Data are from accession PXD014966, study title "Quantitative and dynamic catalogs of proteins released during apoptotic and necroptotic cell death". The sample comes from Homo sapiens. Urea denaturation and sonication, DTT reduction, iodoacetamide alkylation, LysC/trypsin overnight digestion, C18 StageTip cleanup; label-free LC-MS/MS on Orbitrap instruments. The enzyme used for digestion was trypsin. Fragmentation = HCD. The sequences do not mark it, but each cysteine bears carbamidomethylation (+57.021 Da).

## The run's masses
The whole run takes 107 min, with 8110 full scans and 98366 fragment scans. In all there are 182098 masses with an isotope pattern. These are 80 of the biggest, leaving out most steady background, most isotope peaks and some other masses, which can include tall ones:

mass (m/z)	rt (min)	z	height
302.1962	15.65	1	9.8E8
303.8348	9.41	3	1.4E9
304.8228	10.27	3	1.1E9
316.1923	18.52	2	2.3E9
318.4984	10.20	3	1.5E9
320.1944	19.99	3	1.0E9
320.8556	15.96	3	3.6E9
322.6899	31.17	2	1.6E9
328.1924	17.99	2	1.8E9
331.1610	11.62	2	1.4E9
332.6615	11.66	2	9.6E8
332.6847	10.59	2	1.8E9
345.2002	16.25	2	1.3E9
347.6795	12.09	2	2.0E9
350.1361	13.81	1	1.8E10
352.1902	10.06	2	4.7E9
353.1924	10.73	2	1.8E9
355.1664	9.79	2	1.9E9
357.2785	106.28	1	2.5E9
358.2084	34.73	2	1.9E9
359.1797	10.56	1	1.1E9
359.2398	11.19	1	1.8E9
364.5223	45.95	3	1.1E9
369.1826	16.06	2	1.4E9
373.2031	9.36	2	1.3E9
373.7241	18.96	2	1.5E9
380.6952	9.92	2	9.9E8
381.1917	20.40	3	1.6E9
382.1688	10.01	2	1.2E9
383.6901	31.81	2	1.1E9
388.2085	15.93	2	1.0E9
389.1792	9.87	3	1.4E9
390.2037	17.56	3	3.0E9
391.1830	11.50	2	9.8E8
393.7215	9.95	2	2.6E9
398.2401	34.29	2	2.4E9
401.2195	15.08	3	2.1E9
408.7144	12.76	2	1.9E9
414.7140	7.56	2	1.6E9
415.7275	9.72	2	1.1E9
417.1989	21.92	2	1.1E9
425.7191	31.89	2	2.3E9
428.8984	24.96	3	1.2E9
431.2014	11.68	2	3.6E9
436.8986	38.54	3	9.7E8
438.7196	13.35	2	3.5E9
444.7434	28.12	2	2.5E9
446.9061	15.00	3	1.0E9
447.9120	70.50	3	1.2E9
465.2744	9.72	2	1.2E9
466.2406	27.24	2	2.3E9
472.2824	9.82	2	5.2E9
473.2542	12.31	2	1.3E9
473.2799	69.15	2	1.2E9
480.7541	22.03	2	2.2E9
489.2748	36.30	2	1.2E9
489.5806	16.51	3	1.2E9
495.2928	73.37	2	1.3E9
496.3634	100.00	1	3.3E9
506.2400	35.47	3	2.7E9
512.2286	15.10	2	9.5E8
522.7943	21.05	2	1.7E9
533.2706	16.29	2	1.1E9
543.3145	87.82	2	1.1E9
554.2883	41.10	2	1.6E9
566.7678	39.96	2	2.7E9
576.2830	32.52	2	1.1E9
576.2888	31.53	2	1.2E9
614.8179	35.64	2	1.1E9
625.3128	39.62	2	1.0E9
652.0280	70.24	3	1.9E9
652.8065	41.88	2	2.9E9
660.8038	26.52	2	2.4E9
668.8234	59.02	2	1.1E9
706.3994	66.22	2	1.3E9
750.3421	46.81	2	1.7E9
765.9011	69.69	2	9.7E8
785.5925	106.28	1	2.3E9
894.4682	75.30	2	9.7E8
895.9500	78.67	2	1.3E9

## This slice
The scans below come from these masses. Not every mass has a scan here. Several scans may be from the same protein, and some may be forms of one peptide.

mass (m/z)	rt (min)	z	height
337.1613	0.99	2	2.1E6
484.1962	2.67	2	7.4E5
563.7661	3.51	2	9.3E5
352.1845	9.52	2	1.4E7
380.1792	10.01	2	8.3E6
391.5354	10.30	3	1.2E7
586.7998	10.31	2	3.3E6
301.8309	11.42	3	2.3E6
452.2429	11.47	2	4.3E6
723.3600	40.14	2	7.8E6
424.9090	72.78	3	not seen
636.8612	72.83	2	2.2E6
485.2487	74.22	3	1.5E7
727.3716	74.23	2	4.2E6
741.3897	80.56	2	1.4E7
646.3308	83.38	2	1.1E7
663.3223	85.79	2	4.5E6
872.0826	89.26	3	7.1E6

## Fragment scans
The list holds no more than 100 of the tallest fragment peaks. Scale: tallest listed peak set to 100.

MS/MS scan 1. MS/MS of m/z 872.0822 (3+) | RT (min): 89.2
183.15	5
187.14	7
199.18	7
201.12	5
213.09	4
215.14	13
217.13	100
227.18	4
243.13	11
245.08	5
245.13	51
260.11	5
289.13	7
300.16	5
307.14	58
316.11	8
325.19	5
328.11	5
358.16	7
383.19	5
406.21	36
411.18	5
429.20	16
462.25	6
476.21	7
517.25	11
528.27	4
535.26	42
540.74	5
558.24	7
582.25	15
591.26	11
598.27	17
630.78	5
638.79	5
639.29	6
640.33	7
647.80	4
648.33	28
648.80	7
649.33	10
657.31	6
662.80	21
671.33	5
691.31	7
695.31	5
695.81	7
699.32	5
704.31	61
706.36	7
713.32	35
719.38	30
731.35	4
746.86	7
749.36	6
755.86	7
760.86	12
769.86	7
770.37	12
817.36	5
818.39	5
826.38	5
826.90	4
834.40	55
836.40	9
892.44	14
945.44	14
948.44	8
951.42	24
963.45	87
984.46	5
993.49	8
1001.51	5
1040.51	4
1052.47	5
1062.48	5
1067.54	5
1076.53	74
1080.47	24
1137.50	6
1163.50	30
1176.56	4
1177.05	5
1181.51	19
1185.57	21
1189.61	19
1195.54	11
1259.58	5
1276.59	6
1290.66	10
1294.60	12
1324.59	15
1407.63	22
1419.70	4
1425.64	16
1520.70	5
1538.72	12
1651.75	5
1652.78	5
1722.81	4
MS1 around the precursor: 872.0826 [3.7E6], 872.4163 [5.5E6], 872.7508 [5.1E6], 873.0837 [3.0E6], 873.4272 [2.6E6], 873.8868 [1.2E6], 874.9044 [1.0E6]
Annotated peaks:
mz,ion
187.14,int(TL-CO)
199.18,int(LL-CO)
215.14,int(TL)
217.13,a2
227.18,int(LL)
243.13,int(LE)
245.13,b2
260.11,int(VC)
289.13,y2-H2O
300.16,int(DAI)
307.14,y2
316.11,int(EDA)
325.19,int(PIN)
358.16,int(LED)
406.21,y3
429.20,int(LEDA)
462.25,int(PINH)
517.25,y4-H2O
535.26,y4
598.27,b11²⁺
648.33,y5
662.80,b12²⁺
704.31,b13-H2O²⁺
706.36,b6
713.32,b13²⁺
719.38,y6
760.86,b14-H2O²⁺
769.86,b14²⁺
834.40,y7
892.44,b8
945.44,y8-H2O
948.44,b17²⁺
963.45,y8
993.49,b9
1040.51,b19²⁺
1076.53,y9
1176.56,y21-H2O²⁺
1177.05,y21-NH3²⁺
1185.57,y21²⁺
1189.61,y10
1195.54,b11
1290.66,y11
1324.59,b12
1407.63,b13-H2O
1419.70,y12
1425.64,b13
1520.70,b14-H2O
1538.72,b14
1722.81,y15
Call: PFPINHGETSDETLLEDAIEVCK
Certainty: 0.90
From: Ubiquitin carboxyl-terminal hydrolase isozyme L3 (UCHL3, P15374)

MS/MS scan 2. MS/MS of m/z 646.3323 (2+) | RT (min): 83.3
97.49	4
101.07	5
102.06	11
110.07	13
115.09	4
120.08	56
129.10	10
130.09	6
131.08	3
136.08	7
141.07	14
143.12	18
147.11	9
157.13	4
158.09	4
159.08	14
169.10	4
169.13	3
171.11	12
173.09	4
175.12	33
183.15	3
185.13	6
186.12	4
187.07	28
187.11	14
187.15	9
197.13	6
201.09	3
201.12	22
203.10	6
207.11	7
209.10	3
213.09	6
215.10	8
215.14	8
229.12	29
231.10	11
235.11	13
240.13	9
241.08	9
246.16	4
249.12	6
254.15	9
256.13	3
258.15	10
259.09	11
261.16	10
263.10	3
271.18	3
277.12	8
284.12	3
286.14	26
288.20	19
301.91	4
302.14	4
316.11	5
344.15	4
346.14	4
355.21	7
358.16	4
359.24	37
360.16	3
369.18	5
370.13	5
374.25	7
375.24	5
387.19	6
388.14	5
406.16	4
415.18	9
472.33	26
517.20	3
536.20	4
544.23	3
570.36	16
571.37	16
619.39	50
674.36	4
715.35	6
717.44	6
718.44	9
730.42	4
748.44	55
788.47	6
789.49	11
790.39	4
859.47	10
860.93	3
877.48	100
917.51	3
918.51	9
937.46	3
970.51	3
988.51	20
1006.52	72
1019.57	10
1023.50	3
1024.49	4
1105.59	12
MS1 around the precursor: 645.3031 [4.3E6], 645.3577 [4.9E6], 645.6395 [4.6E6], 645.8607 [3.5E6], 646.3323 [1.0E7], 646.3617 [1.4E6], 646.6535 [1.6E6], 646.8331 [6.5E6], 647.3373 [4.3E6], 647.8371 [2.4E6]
Annotated peaks:
mz,ion
102.06,E immonium
120.08,F immonium
157.13,int(LA-CO)
158.09,y1-NH3
159.08,a2
175.12,y1
185.13,int(LA)
187.07,b2
187.11,int(DV-CO)
201.12,int(VE-CO)
215.10,int(DV)
229.12,int(VE)
241.08,int(EE-H2O)
249.12,int(EF-CO)
258.15,a3
259.09,int(EE)
271.18,y2-NH3
277.12,int(EF)
286.14,b3
288.20,y2
344.15,int(DVE)
358.16,int(VEE)
359.24,y3
387.19,a4
406.16,int(EEF)
415.18,b4
472.33,y4
544.23,b5
619.39,y5
730.42,y6-H2O
748.44,y6
859.47,y7-H2O
877.48,y7
988.51,y8-H2O
1006.52,y8
1105.59,y9
Call: ADVEEEFLALR
Certainty: 0.99
From: Proliferation marker protein Ki-67 (MKI67, P46013)
Likely interfering peptide: GTLTEAFPVLGGK, charge 2, m/z 645.36; its peaks: y1 147.11, y3 261.16, y6 570.36, y8 788.47, y9 917.51

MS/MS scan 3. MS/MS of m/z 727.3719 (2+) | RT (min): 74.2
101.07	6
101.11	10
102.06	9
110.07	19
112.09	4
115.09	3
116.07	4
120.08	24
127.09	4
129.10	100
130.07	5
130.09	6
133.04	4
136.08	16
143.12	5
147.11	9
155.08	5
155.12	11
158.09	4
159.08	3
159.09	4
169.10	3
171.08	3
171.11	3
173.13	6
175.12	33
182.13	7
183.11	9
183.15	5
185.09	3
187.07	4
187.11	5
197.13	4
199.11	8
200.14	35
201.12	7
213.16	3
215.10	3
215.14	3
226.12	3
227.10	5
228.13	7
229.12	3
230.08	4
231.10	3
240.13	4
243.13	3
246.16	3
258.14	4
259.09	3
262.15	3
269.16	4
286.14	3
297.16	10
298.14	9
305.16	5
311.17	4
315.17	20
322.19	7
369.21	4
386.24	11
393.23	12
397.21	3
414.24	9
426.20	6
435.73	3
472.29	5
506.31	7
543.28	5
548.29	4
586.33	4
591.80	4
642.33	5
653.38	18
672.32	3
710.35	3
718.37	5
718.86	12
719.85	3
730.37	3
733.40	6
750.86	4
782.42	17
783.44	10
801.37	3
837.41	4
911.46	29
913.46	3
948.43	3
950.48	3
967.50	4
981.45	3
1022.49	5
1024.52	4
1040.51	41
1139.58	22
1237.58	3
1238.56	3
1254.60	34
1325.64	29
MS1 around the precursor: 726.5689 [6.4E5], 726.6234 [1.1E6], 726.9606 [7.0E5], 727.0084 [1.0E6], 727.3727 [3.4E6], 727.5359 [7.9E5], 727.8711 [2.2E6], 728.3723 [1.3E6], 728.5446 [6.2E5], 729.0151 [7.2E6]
Annotated peaks:
mz,ion
101.11,a1
102.06,E immonium
112.09,R-NH3 immonium
120.08,F immonium
158.09,y1-NH3
159.08,int(AD-CO)
175.12,y1
182.13,b2-H2O
183.11,b2-NH3
187.07,int(AD)
187.11,int(DV-CO)
200.14,b2
201.12,int(VE-CO)
215.10,int(DV)
229.12,int(VE)
231.10,int(EE-CO)
259.09,int(EE)
286.14,int(ADV)
297.16,b3-H2O
298.14,b3-NH3
305.16,y2-NH3
315.17,b3
322.19,y2
386.24,a4
393.23,y3
397.21,b4-NH3
414.24,b4
506.31,y4
543.28,b5
653.38,y5
672.32,b6
718.37,precursor-H2O²⁺
718.86,precursor-NH3²⁺
782.42,y6
801.37,b7
911.46,y7
948.43,b8
1022.49,y8-H2O
1040.51,y8
1139.58,y9
1237.58,y10-NH3
1254.60,y10
1325.64,y11
Call: KADVEEEFLAFR
Certainty: 0.99
From: Proliferation marker protein Ki-67 (MKI67, P46013)

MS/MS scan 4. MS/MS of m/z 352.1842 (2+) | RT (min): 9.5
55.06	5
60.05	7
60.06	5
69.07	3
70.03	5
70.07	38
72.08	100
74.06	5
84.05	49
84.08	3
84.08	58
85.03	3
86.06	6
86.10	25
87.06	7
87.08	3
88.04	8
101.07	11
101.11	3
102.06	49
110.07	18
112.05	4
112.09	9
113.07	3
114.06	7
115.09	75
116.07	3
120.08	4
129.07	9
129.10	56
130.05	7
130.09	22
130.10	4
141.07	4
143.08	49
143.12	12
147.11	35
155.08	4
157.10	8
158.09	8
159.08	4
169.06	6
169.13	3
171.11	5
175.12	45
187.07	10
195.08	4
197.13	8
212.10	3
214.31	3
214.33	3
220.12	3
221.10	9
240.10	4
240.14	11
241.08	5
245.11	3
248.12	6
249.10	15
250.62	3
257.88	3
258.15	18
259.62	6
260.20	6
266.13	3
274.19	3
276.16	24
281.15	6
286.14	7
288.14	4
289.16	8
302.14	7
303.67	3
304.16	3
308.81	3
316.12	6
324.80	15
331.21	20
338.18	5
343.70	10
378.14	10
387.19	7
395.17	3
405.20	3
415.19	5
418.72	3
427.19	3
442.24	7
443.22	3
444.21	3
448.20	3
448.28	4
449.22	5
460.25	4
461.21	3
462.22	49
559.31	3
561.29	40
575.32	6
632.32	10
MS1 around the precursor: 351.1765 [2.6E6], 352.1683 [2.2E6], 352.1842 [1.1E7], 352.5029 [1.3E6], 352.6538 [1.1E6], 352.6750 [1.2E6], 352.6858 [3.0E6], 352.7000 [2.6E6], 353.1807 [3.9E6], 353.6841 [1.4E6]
Annotated peaks:
mz,ion
72.08,V immonium
84.05,E-H2O immonium
84.08,K-NH3 immonium
101.11,K immonium
102.06,E immonium
115.09,a2
129.10,y1-H2O
130.09,y1-NH3
143.08,b2
147.11,y1
258.15,y2-H2O
276.16,y2
281.15,y5²⁺
286.14,int(VGE)
316.12,int(GEE)
387.19,y3-H2O
444.21,y4-H2O
462.22,y4
561.29,y5
632.32,y6
Call: AAVGEEK
Certainty: 0.99
From: Proliferation marker protein Ki-67 (MKI67, P46013)

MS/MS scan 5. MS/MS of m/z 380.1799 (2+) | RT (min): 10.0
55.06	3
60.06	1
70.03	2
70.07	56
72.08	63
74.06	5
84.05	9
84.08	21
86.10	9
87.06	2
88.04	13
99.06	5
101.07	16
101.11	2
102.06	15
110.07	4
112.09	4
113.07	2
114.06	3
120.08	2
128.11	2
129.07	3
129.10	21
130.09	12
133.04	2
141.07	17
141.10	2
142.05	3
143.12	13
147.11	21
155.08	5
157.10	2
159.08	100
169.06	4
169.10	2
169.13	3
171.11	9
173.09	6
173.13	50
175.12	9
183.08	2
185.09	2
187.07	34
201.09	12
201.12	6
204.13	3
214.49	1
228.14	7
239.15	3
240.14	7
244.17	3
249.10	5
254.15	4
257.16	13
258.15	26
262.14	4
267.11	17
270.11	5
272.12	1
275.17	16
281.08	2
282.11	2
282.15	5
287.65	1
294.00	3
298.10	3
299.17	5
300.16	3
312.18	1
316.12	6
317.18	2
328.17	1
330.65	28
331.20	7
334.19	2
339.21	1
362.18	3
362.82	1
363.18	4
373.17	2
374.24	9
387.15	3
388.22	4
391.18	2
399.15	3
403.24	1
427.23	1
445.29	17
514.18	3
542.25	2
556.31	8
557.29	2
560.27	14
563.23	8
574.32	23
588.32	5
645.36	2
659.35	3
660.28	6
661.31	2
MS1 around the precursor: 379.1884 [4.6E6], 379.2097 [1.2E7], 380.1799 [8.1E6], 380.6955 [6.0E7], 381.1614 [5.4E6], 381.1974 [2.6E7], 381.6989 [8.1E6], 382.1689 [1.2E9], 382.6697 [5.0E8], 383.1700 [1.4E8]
Annotated peaks:
mz,ion
70.07,P immonium
72.08,V immonium
84.05,E-H2O immonium
84.08,K-NH3 immonium
88.04,D immonium
101.11,K immonium
102.06,E immonium
129.10,y1-H2O
130.09,y1-NH3
147.11,y1
169.13,a2
254.15,b3
262.14,y2
270.11,int(PGD)
330.65,y6²⁺
373.17,y3-H2O
391.18,y3
399.15,int(PGDE)
514.18,int(PGDED)
563.23,y5
660.28,y6
Call: VPGDEDK
Certainty: 0.98
From: Proliferation marker protein Ki-67 (MKI67, P46013) (or a close relative)

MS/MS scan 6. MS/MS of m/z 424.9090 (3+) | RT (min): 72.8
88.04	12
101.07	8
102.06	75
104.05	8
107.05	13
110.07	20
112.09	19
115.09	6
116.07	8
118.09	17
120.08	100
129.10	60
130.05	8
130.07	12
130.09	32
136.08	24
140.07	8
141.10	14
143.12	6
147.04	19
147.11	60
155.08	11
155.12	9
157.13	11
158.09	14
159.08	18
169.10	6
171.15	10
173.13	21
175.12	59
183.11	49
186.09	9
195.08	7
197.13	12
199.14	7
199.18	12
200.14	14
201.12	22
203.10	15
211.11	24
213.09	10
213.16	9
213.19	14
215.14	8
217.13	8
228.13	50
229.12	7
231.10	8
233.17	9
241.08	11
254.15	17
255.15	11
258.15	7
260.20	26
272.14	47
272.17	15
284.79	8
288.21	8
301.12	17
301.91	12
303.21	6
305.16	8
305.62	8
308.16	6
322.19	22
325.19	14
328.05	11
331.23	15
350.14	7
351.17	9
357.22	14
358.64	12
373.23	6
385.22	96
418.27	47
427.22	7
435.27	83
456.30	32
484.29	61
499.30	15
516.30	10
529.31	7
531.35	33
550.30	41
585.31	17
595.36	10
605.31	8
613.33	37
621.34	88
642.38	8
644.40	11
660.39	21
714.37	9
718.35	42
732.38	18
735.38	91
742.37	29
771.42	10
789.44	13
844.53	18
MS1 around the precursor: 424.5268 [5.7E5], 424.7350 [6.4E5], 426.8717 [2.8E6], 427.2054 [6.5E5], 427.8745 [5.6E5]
Annotated peaks:
mz,ion
88.04,D immonium
102.06,E immonium
112.09,R-NH3 immonium
129.10,y1-H2O
130.09,y1-NH3
147.11,y1
201.12,y4-NH3²⁺
260.20,y2
272.14,b2
322.19,y6-NH3²⁺
331.23,y3
357.22,a3
385.22,b3
418.27,y4
456.30,a4
484.29,b4
531.35,y5
550.30,y10-NH3²⁺
613.33,b5
642.38,y6-H2O
660.39,y6
742.37,b6
771.42,y7-H2O
789.44,y7
Call: RDIVEELSALK
Certainty: 0.99
From: Proliferation marker protein Ki-67 (MKI67, P46013)

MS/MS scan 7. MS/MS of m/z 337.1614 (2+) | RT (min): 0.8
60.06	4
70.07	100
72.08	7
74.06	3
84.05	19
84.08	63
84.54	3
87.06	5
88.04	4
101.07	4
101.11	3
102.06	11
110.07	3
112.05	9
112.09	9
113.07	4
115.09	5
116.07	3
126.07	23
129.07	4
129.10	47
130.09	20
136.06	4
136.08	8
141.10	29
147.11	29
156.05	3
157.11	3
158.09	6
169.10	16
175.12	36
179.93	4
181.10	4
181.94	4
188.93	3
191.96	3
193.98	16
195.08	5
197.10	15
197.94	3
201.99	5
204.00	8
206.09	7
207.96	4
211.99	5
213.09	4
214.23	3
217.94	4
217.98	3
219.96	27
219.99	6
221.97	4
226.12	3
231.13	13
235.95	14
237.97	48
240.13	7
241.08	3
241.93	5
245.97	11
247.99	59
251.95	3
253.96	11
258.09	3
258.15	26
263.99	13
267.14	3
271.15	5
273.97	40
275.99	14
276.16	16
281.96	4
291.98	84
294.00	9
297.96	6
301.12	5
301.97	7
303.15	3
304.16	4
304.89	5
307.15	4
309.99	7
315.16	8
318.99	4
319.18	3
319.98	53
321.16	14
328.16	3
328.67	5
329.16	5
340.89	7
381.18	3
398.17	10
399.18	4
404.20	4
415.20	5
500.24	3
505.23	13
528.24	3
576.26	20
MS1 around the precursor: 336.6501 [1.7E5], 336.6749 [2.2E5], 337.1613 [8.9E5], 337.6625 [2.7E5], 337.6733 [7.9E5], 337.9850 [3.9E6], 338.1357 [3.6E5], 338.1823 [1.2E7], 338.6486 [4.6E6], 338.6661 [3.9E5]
Annotated peaks:
mz,ion
70.07,P immonium
84.05,E-H2O immonium
84.08,K-NH3 immonium
88.04,D immonium
101.11,K immonium
102.06,E immonium
129.10,y1-H2O
130.09,y1-NH3
141.10,a2
147.11,y1
169.10,b2
226.12,b3
258.15,y2-H2O
276.16,y2
301.12,int(AGGD)
328.16,precursor-H2O²⁺
398.17,b5
505.23,y5
576.26,y6
Call: PAGGDEK
Certainty: 0.90
From: Proliferation marker protein Ki-67 (MKI67, P46013)

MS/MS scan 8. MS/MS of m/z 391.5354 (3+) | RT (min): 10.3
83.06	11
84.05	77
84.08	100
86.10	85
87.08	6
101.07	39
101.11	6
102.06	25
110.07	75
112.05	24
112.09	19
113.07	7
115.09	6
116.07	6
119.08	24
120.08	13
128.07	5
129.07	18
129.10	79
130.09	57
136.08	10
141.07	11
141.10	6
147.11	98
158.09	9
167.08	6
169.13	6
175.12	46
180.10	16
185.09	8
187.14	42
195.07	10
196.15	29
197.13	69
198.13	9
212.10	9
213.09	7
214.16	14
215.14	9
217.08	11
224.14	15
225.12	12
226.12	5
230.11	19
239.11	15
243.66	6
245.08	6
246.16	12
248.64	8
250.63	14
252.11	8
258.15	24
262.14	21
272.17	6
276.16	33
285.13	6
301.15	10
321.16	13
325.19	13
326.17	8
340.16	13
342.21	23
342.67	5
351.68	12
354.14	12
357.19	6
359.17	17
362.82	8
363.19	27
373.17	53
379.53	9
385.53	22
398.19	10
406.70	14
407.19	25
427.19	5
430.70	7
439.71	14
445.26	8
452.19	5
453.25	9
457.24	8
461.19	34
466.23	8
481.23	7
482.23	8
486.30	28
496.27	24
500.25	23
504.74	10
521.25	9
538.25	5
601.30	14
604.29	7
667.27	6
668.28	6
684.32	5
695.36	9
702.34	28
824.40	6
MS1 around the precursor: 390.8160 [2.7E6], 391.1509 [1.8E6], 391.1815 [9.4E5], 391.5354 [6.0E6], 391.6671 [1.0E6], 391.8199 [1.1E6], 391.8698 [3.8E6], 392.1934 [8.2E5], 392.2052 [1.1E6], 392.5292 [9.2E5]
Annotated peaks:
mz,ion
84.05,Q-NH3 immonium
84.08,K-NH3 immonium
86.10,L/I immonium
101.07,a1
101.11,K immonium
110.07,H immonium
129.10,y1-H2O
130.09,y1-NH3
147.11,y1
214.16,a2
224.14,b2-H2O
225.12,b2-NH3
250.63,y4²⁺
262.14,y2
301.15,y5²⁺
325.19,b3-H2O
326.17,b3-NH3
340.16,int(TTH)
342.67,y6-H2O²⁺
351.68,y6²⁺
354.14,int(HTD)
363.19,y3
385.53,precursor-H2O³⁺
406.70,y7-H2O²⁺
407.19,y7-NH3²⁺
453.25,b4-H2O
466.23,y8²⁺
482.23,y4-H2O
500.25,y4
504.74,b9-H2O²⁺
601.30,y5
702.34,y6
Call: QLTQTTHTDK
Certainty: 0.99
From: Proliferation marker protein Ki-67 (MKI67, P46013)

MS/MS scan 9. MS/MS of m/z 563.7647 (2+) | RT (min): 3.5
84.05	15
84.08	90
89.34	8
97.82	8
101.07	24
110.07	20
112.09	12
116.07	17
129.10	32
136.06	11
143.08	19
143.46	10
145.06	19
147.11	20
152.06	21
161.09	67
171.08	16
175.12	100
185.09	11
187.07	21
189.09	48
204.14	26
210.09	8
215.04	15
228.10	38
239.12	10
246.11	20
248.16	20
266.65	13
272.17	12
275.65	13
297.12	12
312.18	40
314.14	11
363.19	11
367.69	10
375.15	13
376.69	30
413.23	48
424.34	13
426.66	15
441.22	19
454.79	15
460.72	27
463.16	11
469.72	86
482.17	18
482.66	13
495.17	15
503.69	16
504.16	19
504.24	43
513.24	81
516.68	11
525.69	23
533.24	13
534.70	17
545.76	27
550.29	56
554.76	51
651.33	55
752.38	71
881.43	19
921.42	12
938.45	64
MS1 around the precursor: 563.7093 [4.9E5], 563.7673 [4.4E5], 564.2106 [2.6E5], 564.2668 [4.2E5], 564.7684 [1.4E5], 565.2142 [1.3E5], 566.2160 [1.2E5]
Annotated peaks:
mz,ion
84.05,E-H2O immonium
110.07,H immonium
112.09,R-NH3 immonium
145.06,int(SG)
161.09,a2
171.08,b2-H2O
175.12,y1
187.07,int(GE)
189.09,b2
228.10,b3-H2O
239.12,int(TH)
246.11,b3
312.18,y2
367.69,y6-H2O²⁺
375.15,b4
376.69,y6²⁺
413.23,y3
441.22,y7²⁺
460.72,y8-H2O²⁺
469.72,y8²⁺
504.24,y9-H2O²⁺
513.24,y9²⁺
550.29,y4
554.76,precursor-H2O²⁺
651.33,y5
752.38,y6
881.43,y7
921.42,y8-NH3
938.45,y8
Call: TSGETTHTHR
Certainty: 0.99
From: Proliferation marker protein Ki-67 (MKI67, P46013)

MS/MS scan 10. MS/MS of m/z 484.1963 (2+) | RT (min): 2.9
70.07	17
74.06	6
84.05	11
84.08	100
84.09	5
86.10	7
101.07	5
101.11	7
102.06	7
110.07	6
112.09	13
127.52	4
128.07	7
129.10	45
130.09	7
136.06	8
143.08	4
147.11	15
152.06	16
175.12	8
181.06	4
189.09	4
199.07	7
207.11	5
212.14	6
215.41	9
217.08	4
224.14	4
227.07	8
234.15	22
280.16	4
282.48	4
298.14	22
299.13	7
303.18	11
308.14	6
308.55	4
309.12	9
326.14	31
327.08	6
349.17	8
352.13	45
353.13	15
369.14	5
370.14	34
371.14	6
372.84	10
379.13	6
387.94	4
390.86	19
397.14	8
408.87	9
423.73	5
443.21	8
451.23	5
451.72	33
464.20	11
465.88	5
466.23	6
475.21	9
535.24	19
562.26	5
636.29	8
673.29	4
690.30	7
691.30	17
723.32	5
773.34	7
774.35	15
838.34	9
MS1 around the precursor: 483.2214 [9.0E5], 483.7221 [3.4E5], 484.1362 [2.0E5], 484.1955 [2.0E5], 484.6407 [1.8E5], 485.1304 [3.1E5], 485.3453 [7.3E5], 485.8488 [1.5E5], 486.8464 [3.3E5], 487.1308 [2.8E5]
Annotated peaks:
mz,ion
74.06,T immonium
84.05,E-H2O immonium
84.08,K-NH3 immonium
101.11,K immonium
102.06,a1
129.10,y1-H2O
130.09,y1-NH3
147.11,y1
217.08,a2
227.07,b2-H2O
234.15,y2
349.17,y3
464.20,y4
535.24,y5
636.29,y6
723.32,y7
838.34,y8
Call: EDSTADDSK
Certainty: 0.90
From: Proliferation marker protein Ki-67 (MKI67, P46013)

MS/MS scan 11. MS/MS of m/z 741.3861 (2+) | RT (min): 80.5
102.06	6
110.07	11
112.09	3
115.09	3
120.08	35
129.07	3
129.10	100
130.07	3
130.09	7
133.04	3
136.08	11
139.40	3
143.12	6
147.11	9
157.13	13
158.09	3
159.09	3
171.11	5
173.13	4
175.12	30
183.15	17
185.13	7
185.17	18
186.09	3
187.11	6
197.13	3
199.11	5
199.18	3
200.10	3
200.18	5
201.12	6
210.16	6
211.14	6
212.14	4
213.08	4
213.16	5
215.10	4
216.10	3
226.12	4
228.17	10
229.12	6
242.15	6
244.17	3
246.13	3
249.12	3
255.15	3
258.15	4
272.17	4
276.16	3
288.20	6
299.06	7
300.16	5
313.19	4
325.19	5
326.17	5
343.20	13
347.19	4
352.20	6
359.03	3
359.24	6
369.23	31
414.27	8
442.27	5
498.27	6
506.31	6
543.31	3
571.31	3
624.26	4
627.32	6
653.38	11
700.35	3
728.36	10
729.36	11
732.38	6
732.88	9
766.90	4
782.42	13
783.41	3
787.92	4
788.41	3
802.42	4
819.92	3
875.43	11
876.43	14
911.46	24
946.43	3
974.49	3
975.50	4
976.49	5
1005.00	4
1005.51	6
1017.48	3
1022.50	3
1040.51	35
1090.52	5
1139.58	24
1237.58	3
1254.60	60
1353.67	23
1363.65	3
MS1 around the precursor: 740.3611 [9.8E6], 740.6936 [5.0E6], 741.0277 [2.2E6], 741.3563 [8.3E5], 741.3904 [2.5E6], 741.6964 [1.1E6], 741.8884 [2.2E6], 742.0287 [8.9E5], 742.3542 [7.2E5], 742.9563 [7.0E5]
Annotated peaks:
mz,ion
102.06,E immonium
112.09,R-NH3 immonium
120.08,F immonium
157.13,int(AL-CO)
158.09,y1-NH3
175.12,y1
185.13,int(AL)
187.11,int(VD-CO)
200.18,a2
201.12,int(VE-CO)
210.16,b2-H2O
211.14,b2-NH3
215.10,int(VD)
228.17,b2
229.12,int(VE)
288.20,y2
325.19,b3-H2O
326.17,b3-NH3
343.20,b3
359.24,y3
414.27,a4
442.27,b4
506.31,y4
543.31,a5
571.31,b5
653.38,y5
700.35,b6
732.38,precursor-H2O²⁺
732.88,precursor-NH3²⁺
782.42,y6
911.46,y7
1022.50,y8-H2O
1040.51,y8
1139.58,y9
1237.58,y10-NH3
1254.60,y10
1353.67,y11
Call: KVDVEEEFFALR
Certainty: 0.99
From: Proliferation marker protein Ki-67 (MKI67, P46013)

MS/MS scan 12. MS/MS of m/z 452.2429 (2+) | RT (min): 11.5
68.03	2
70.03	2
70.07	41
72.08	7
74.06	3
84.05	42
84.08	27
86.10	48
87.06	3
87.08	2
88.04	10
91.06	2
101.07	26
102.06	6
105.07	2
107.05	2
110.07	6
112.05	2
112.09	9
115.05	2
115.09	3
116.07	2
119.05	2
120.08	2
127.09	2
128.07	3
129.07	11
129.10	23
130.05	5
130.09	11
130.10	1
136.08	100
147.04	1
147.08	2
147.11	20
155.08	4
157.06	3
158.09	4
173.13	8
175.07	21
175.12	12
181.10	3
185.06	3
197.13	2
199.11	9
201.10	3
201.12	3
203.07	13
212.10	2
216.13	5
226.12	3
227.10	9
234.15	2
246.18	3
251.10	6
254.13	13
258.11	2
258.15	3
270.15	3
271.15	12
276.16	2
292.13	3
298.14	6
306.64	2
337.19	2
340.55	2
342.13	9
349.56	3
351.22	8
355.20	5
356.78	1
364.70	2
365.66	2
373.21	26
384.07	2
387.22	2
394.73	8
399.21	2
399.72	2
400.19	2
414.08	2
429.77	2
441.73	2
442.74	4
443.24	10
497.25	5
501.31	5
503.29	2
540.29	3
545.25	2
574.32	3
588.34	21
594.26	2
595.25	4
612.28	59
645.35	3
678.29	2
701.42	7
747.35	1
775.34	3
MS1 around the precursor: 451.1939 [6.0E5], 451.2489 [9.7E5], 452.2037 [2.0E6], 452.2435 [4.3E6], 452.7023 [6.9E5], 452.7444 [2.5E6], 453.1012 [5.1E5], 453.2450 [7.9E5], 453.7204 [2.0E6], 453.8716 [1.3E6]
Annotated peaks:
mz,ion
70.07,P immonium
84.05,E-H2O immonium
84.08,K-NH3 immonium
86.10,L/I immonium
88.04,a1
102.06,E immonium
129.10,y1-H2O
130.09,y1-NH3
147.11,y1
175.07,a2
185.06,b2-H2O
203.07,b2
258.15,y2-H2O
276.16,y2
298.14,b3-H2O
351.22,y6²⁺
355.20,y3-H2O
373.21,y3
394.73,y7²⁺
443.24,precursor-H2O²⁺
501.31,y4
588.34,y5
701.42,y6
Call: DSLSKPEK
Certainty: 0.99
From: Proliferation marker protein Ki-67 (MKI67, P46013)

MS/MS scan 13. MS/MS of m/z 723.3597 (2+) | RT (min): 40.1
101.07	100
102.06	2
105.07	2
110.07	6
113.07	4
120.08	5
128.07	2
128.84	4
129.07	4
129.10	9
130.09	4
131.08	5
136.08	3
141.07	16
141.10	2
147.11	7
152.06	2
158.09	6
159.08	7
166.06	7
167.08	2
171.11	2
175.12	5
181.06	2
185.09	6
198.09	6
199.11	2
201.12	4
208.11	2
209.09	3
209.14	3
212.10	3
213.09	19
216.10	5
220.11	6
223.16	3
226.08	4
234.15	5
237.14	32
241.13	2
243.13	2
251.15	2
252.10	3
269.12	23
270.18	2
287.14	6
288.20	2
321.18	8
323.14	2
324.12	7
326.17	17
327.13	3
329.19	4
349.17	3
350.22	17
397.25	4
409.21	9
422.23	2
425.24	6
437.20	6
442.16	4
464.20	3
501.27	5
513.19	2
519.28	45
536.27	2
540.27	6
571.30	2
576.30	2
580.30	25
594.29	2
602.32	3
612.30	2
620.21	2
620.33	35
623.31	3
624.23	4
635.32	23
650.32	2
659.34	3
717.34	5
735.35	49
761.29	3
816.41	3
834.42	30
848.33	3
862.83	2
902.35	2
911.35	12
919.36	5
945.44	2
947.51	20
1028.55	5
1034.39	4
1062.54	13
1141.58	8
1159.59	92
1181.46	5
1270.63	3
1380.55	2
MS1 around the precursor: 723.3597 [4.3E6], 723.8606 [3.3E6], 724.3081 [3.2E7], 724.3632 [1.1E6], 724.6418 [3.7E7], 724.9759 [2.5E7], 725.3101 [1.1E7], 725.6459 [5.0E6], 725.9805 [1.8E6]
Annotated peaks:
mz,ion
101.07,Q immonium
129.10,y1-H2O
130.09,y1-NH3
131.08,a2
141.07,b2-H2O
147.11,y1
159.08,b2
171.11,int(TP-CO)
185.09,int(PD-CO)
198.09,int(SQ-H2O)
199.11,int(TP)
213.09,int(PD)
216.10,int(SQ)
234.15,y2
269.12,b3-H2O
287.14,b3
321.18,y3
326.17,int(PDL)
422.23,y4
425.24,int(PDLV)
501.27,y5-H2O
519.28,y5
540.27,int(PDLVD)
571.30,y11-H2O²⁺
580.30,y11²⁺
594.29,b6-H2O
602.32,y6-H2O
612.30,b6
620.33,y6
635.32,y12-H2O²⁺
717.34,y7-H2O
735.35,y7
816.41,y8-H2O
834.42,y8
947.51,y9
1062.54,y10
1141.58,y11-H2O
1159.59,y11
1270.63,y12-NH3
Call: ASQPDLVDTPTSSK
Certainty: 0.99
From: Proliferation marker protein Ki-67 (MKI67, P46013)

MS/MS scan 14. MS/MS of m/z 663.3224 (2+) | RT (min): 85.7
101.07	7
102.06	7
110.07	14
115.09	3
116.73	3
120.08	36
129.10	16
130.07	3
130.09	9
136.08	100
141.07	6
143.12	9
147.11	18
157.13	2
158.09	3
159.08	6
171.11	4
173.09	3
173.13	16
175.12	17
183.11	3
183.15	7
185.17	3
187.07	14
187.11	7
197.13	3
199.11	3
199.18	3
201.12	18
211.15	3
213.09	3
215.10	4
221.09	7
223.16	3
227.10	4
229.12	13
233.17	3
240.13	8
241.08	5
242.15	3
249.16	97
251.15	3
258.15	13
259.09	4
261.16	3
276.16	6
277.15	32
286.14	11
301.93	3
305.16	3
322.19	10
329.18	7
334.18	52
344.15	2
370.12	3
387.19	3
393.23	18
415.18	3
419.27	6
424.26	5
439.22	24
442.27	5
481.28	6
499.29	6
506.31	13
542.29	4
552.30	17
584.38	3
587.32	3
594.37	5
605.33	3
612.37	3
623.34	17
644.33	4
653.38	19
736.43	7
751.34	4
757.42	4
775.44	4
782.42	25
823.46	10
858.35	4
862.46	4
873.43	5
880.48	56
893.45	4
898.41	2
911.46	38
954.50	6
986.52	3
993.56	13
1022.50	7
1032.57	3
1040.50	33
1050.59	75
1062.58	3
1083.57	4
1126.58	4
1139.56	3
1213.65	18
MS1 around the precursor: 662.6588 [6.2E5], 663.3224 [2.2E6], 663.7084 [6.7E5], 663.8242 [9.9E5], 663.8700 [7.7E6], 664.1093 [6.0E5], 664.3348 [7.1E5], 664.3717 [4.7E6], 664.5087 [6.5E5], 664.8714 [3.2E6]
Against scan 3, the neutral mass is about 128.10 Da lighter. Shared peaks include that scan's y1, y2, y3, y4, y5, y6, y7 and y8. Moved by the same mass: that scan's b3 to 187.07 (b2 here), b4 to 286.14 (b3 here), b5 to 415.18 (b4 here).
Annotated peaks:
mz,ion
102.06,E immonium
120.08,F immonium
158.09,y1-NH3
159.08,a2
175.12,y1
187.07,b2
258.15,a3
286.14,b3
305.16,y2-NH3
322.19,y2
344.15,int(DVE)
387.19,a4
393.23,y3
415.18,b4
506.31,y4
653.38,y5
782.42,y6
893.45,y7-H2O
911.46,y7
1022.50,y8-H2O
1040.50,y8
Call: ADVEEEFLAFR
Certainty: 0.99
From: Proliferation marker protein Ki-67 (MKI67, P46013)

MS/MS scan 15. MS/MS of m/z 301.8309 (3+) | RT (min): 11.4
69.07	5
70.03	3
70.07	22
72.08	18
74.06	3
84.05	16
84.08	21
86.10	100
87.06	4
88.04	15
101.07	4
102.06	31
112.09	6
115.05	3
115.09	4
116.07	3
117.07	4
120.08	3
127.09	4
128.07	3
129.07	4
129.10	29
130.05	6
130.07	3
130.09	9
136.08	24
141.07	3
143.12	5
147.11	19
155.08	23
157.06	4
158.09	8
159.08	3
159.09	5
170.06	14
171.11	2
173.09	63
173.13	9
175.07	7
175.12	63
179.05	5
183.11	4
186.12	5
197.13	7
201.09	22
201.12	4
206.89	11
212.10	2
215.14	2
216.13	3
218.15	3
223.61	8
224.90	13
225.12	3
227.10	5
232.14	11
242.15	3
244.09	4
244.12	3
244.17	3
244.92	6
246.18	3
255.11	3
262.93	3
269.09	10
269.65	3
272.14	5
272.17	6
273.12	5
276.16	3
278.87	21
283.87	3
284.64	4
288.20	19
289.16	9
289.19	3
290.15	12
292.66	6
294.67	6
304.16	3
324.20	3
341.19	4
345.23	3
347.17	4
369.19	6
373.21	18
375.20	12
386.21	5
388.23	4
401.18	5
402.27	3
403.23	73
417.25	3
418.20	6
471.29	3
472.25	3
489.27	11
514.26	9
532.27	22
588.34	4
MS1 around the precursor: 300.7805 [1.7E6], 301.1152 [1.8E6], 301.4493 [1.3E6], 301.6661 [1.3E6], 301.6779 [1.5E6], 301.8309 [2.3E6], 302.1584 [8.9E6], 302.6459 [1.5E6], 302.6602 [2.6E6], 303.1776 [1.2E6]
The same neutral mass as scan 12, at another charge and at about the same time. Shared peaks include that scan's y1, y3 and y5.
Annotated peaks:
mz,ion
70.07,P immonium
74.06,y1²⁺
84.05,E-H2O immonium
84.08,K-NH3 immonium
86.10,L/I immonium
88.04,a1
102.06,E immonium
129.10,y1-H2O
130.07,y2-NH3²⁺
130.09,y1-NH3
147.11,y1
175.07,a2
242.15,y4-H2O²⁺
294.67,y5²⁺
373.21,y3
588.34,y5
Call: DSLSKPEK
Certainty: 0.65
From: Proliferation marker protein Ki-67 (MKI67, P46013), if the peptide is right

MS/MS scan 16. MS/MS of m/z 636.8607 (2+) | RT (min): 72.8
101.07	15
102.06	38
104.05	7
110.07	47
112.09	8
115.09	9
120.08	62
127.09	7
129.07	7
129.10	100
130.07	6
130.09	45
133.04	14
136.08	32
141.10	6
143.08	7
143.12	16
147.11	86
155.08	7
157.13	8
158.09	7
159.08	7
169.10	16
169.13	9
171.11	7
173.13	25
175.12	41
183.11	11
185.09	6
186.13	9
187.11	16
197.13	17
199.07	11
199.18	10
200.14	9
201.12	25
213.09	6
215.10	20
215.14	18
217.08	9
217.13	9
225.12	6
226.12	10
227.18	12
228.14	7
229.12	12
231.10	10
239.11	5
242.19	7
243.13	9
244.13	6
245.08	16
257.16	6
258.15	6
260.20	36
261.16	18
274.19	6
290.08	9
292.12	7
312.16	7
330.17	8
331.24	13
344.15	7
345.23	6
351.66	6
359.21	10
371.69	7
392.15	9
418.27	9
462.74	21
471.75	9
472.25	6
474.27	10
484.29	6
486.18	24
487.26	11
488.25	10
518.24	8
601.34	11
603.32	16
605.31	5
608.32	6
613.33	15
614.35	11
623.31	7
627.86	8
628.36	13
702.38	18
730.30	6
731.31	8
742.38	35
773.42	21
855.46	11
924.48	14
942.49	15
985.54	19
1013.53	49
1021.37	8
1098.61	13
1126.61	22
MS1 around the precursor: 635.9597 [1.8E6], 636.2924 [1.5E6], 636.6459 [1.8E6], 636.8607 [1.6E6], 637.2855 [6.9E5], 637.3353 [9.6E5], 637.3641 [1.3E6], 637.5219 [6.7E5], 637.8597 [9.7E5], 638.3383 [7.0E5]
Same neutral mass as scan 6, in a different charge state and at about the same time. The peaks in common include that scan's b4, b5, b6, y1, y2, y3 and y4.
Annotated peaks:
mz,ion
102.06,E immonium
112.09,R-NH3 immonium
129.10,y1-H2O
130.09,y1-NH3
147.11,y1
242.19,y2-H2O
260.20,y2
312.16,int(ELS-H2O)
330.17,int(ELS)
331.24,y3
371.69,b6²⁺
418.27,y4
462.74,b8-H2O²⁺
471.75,b8²⁺
484.29,b4
613.33,b5
627.86,precursor-H2O²⁺
628.36,precursor-NH3²⁺
742.38,b6
855.46,b7
924.48,b8-H2O
942.49,b8
985.54,a9
1013.53,b9
1098.61,y10-H2O
1126.61,b10
Call: RDIVEELSALK
Certainty: 0.99
From: Proliferation marker protein Ki-67 (MKI67, P46013)
Likely interfering peptide: HSM(+15.99)NPFCEIAVEEAVR, charge 3, m/z 635.63; its peaks: y1 175.12, y2 274.19, y3 345.23, y4 474.27, b4 486.18, y5 603.32, y6 702.38, b6 730.30, y7 773.42

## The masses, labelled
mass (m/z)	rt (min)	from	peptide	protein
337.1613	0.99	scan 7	PAGGDEK	MKI67
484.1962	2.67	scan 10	EDSTADDSK	MKI67
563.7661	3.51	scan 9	TSGETTHTHR	MKI67
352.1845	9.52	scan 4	AAVGEEK	MKI67
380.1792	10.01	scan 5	VPGDEDK	MKI67 (or a close relative)
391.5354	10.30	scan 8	QLTQTTHTDK	MKI67
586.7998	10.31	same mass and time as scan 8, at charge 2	QLTQTTHTDK	MKI67
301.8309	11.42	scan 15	DSLSKPEK (uncertain)	MKI67, if the peptide is right
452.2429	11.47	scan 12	DSLSKPEK	MKI67
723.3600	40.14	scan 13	ASQPDLVDTPTSSK	MKI67
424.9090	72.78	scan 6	RDIVEELSALK	MKI67
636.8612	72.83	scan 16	RDIVEELSALK	MKI67
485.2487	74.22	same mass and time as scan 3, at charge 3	KADVEEEFLAFR	MKI67
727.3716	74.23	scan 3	KADVEEEFLAFR	MKI67
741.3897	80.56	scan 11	KVDVEEEFFALR	MKI67
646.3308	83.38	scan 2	ADVEEEFLALR	MKI67
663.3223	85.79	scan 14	ADVEEEFLAFR	MKI67
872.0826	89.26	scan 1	PFPINHGETSDETLLEDAIEVCK	UCHL3

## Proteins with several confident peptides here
- Scans 2, 3, 4, 5, 6, 7, 8, 9, 10, 11, 12, 13, 14 and 16: 13 peptides of Proliferation marker protein Ki-67 (MKI67, P46013). These scans cover residues 164-172, 459-466, 1047-1056, 1154-1164, 1179-1185, 1517-1528, 1739-1752, 1883-1894, 1909-1915 and 2128-2155 of its 3256 residues. 1 of the peptides could also come from a close relative. Scan 15 may belong here too.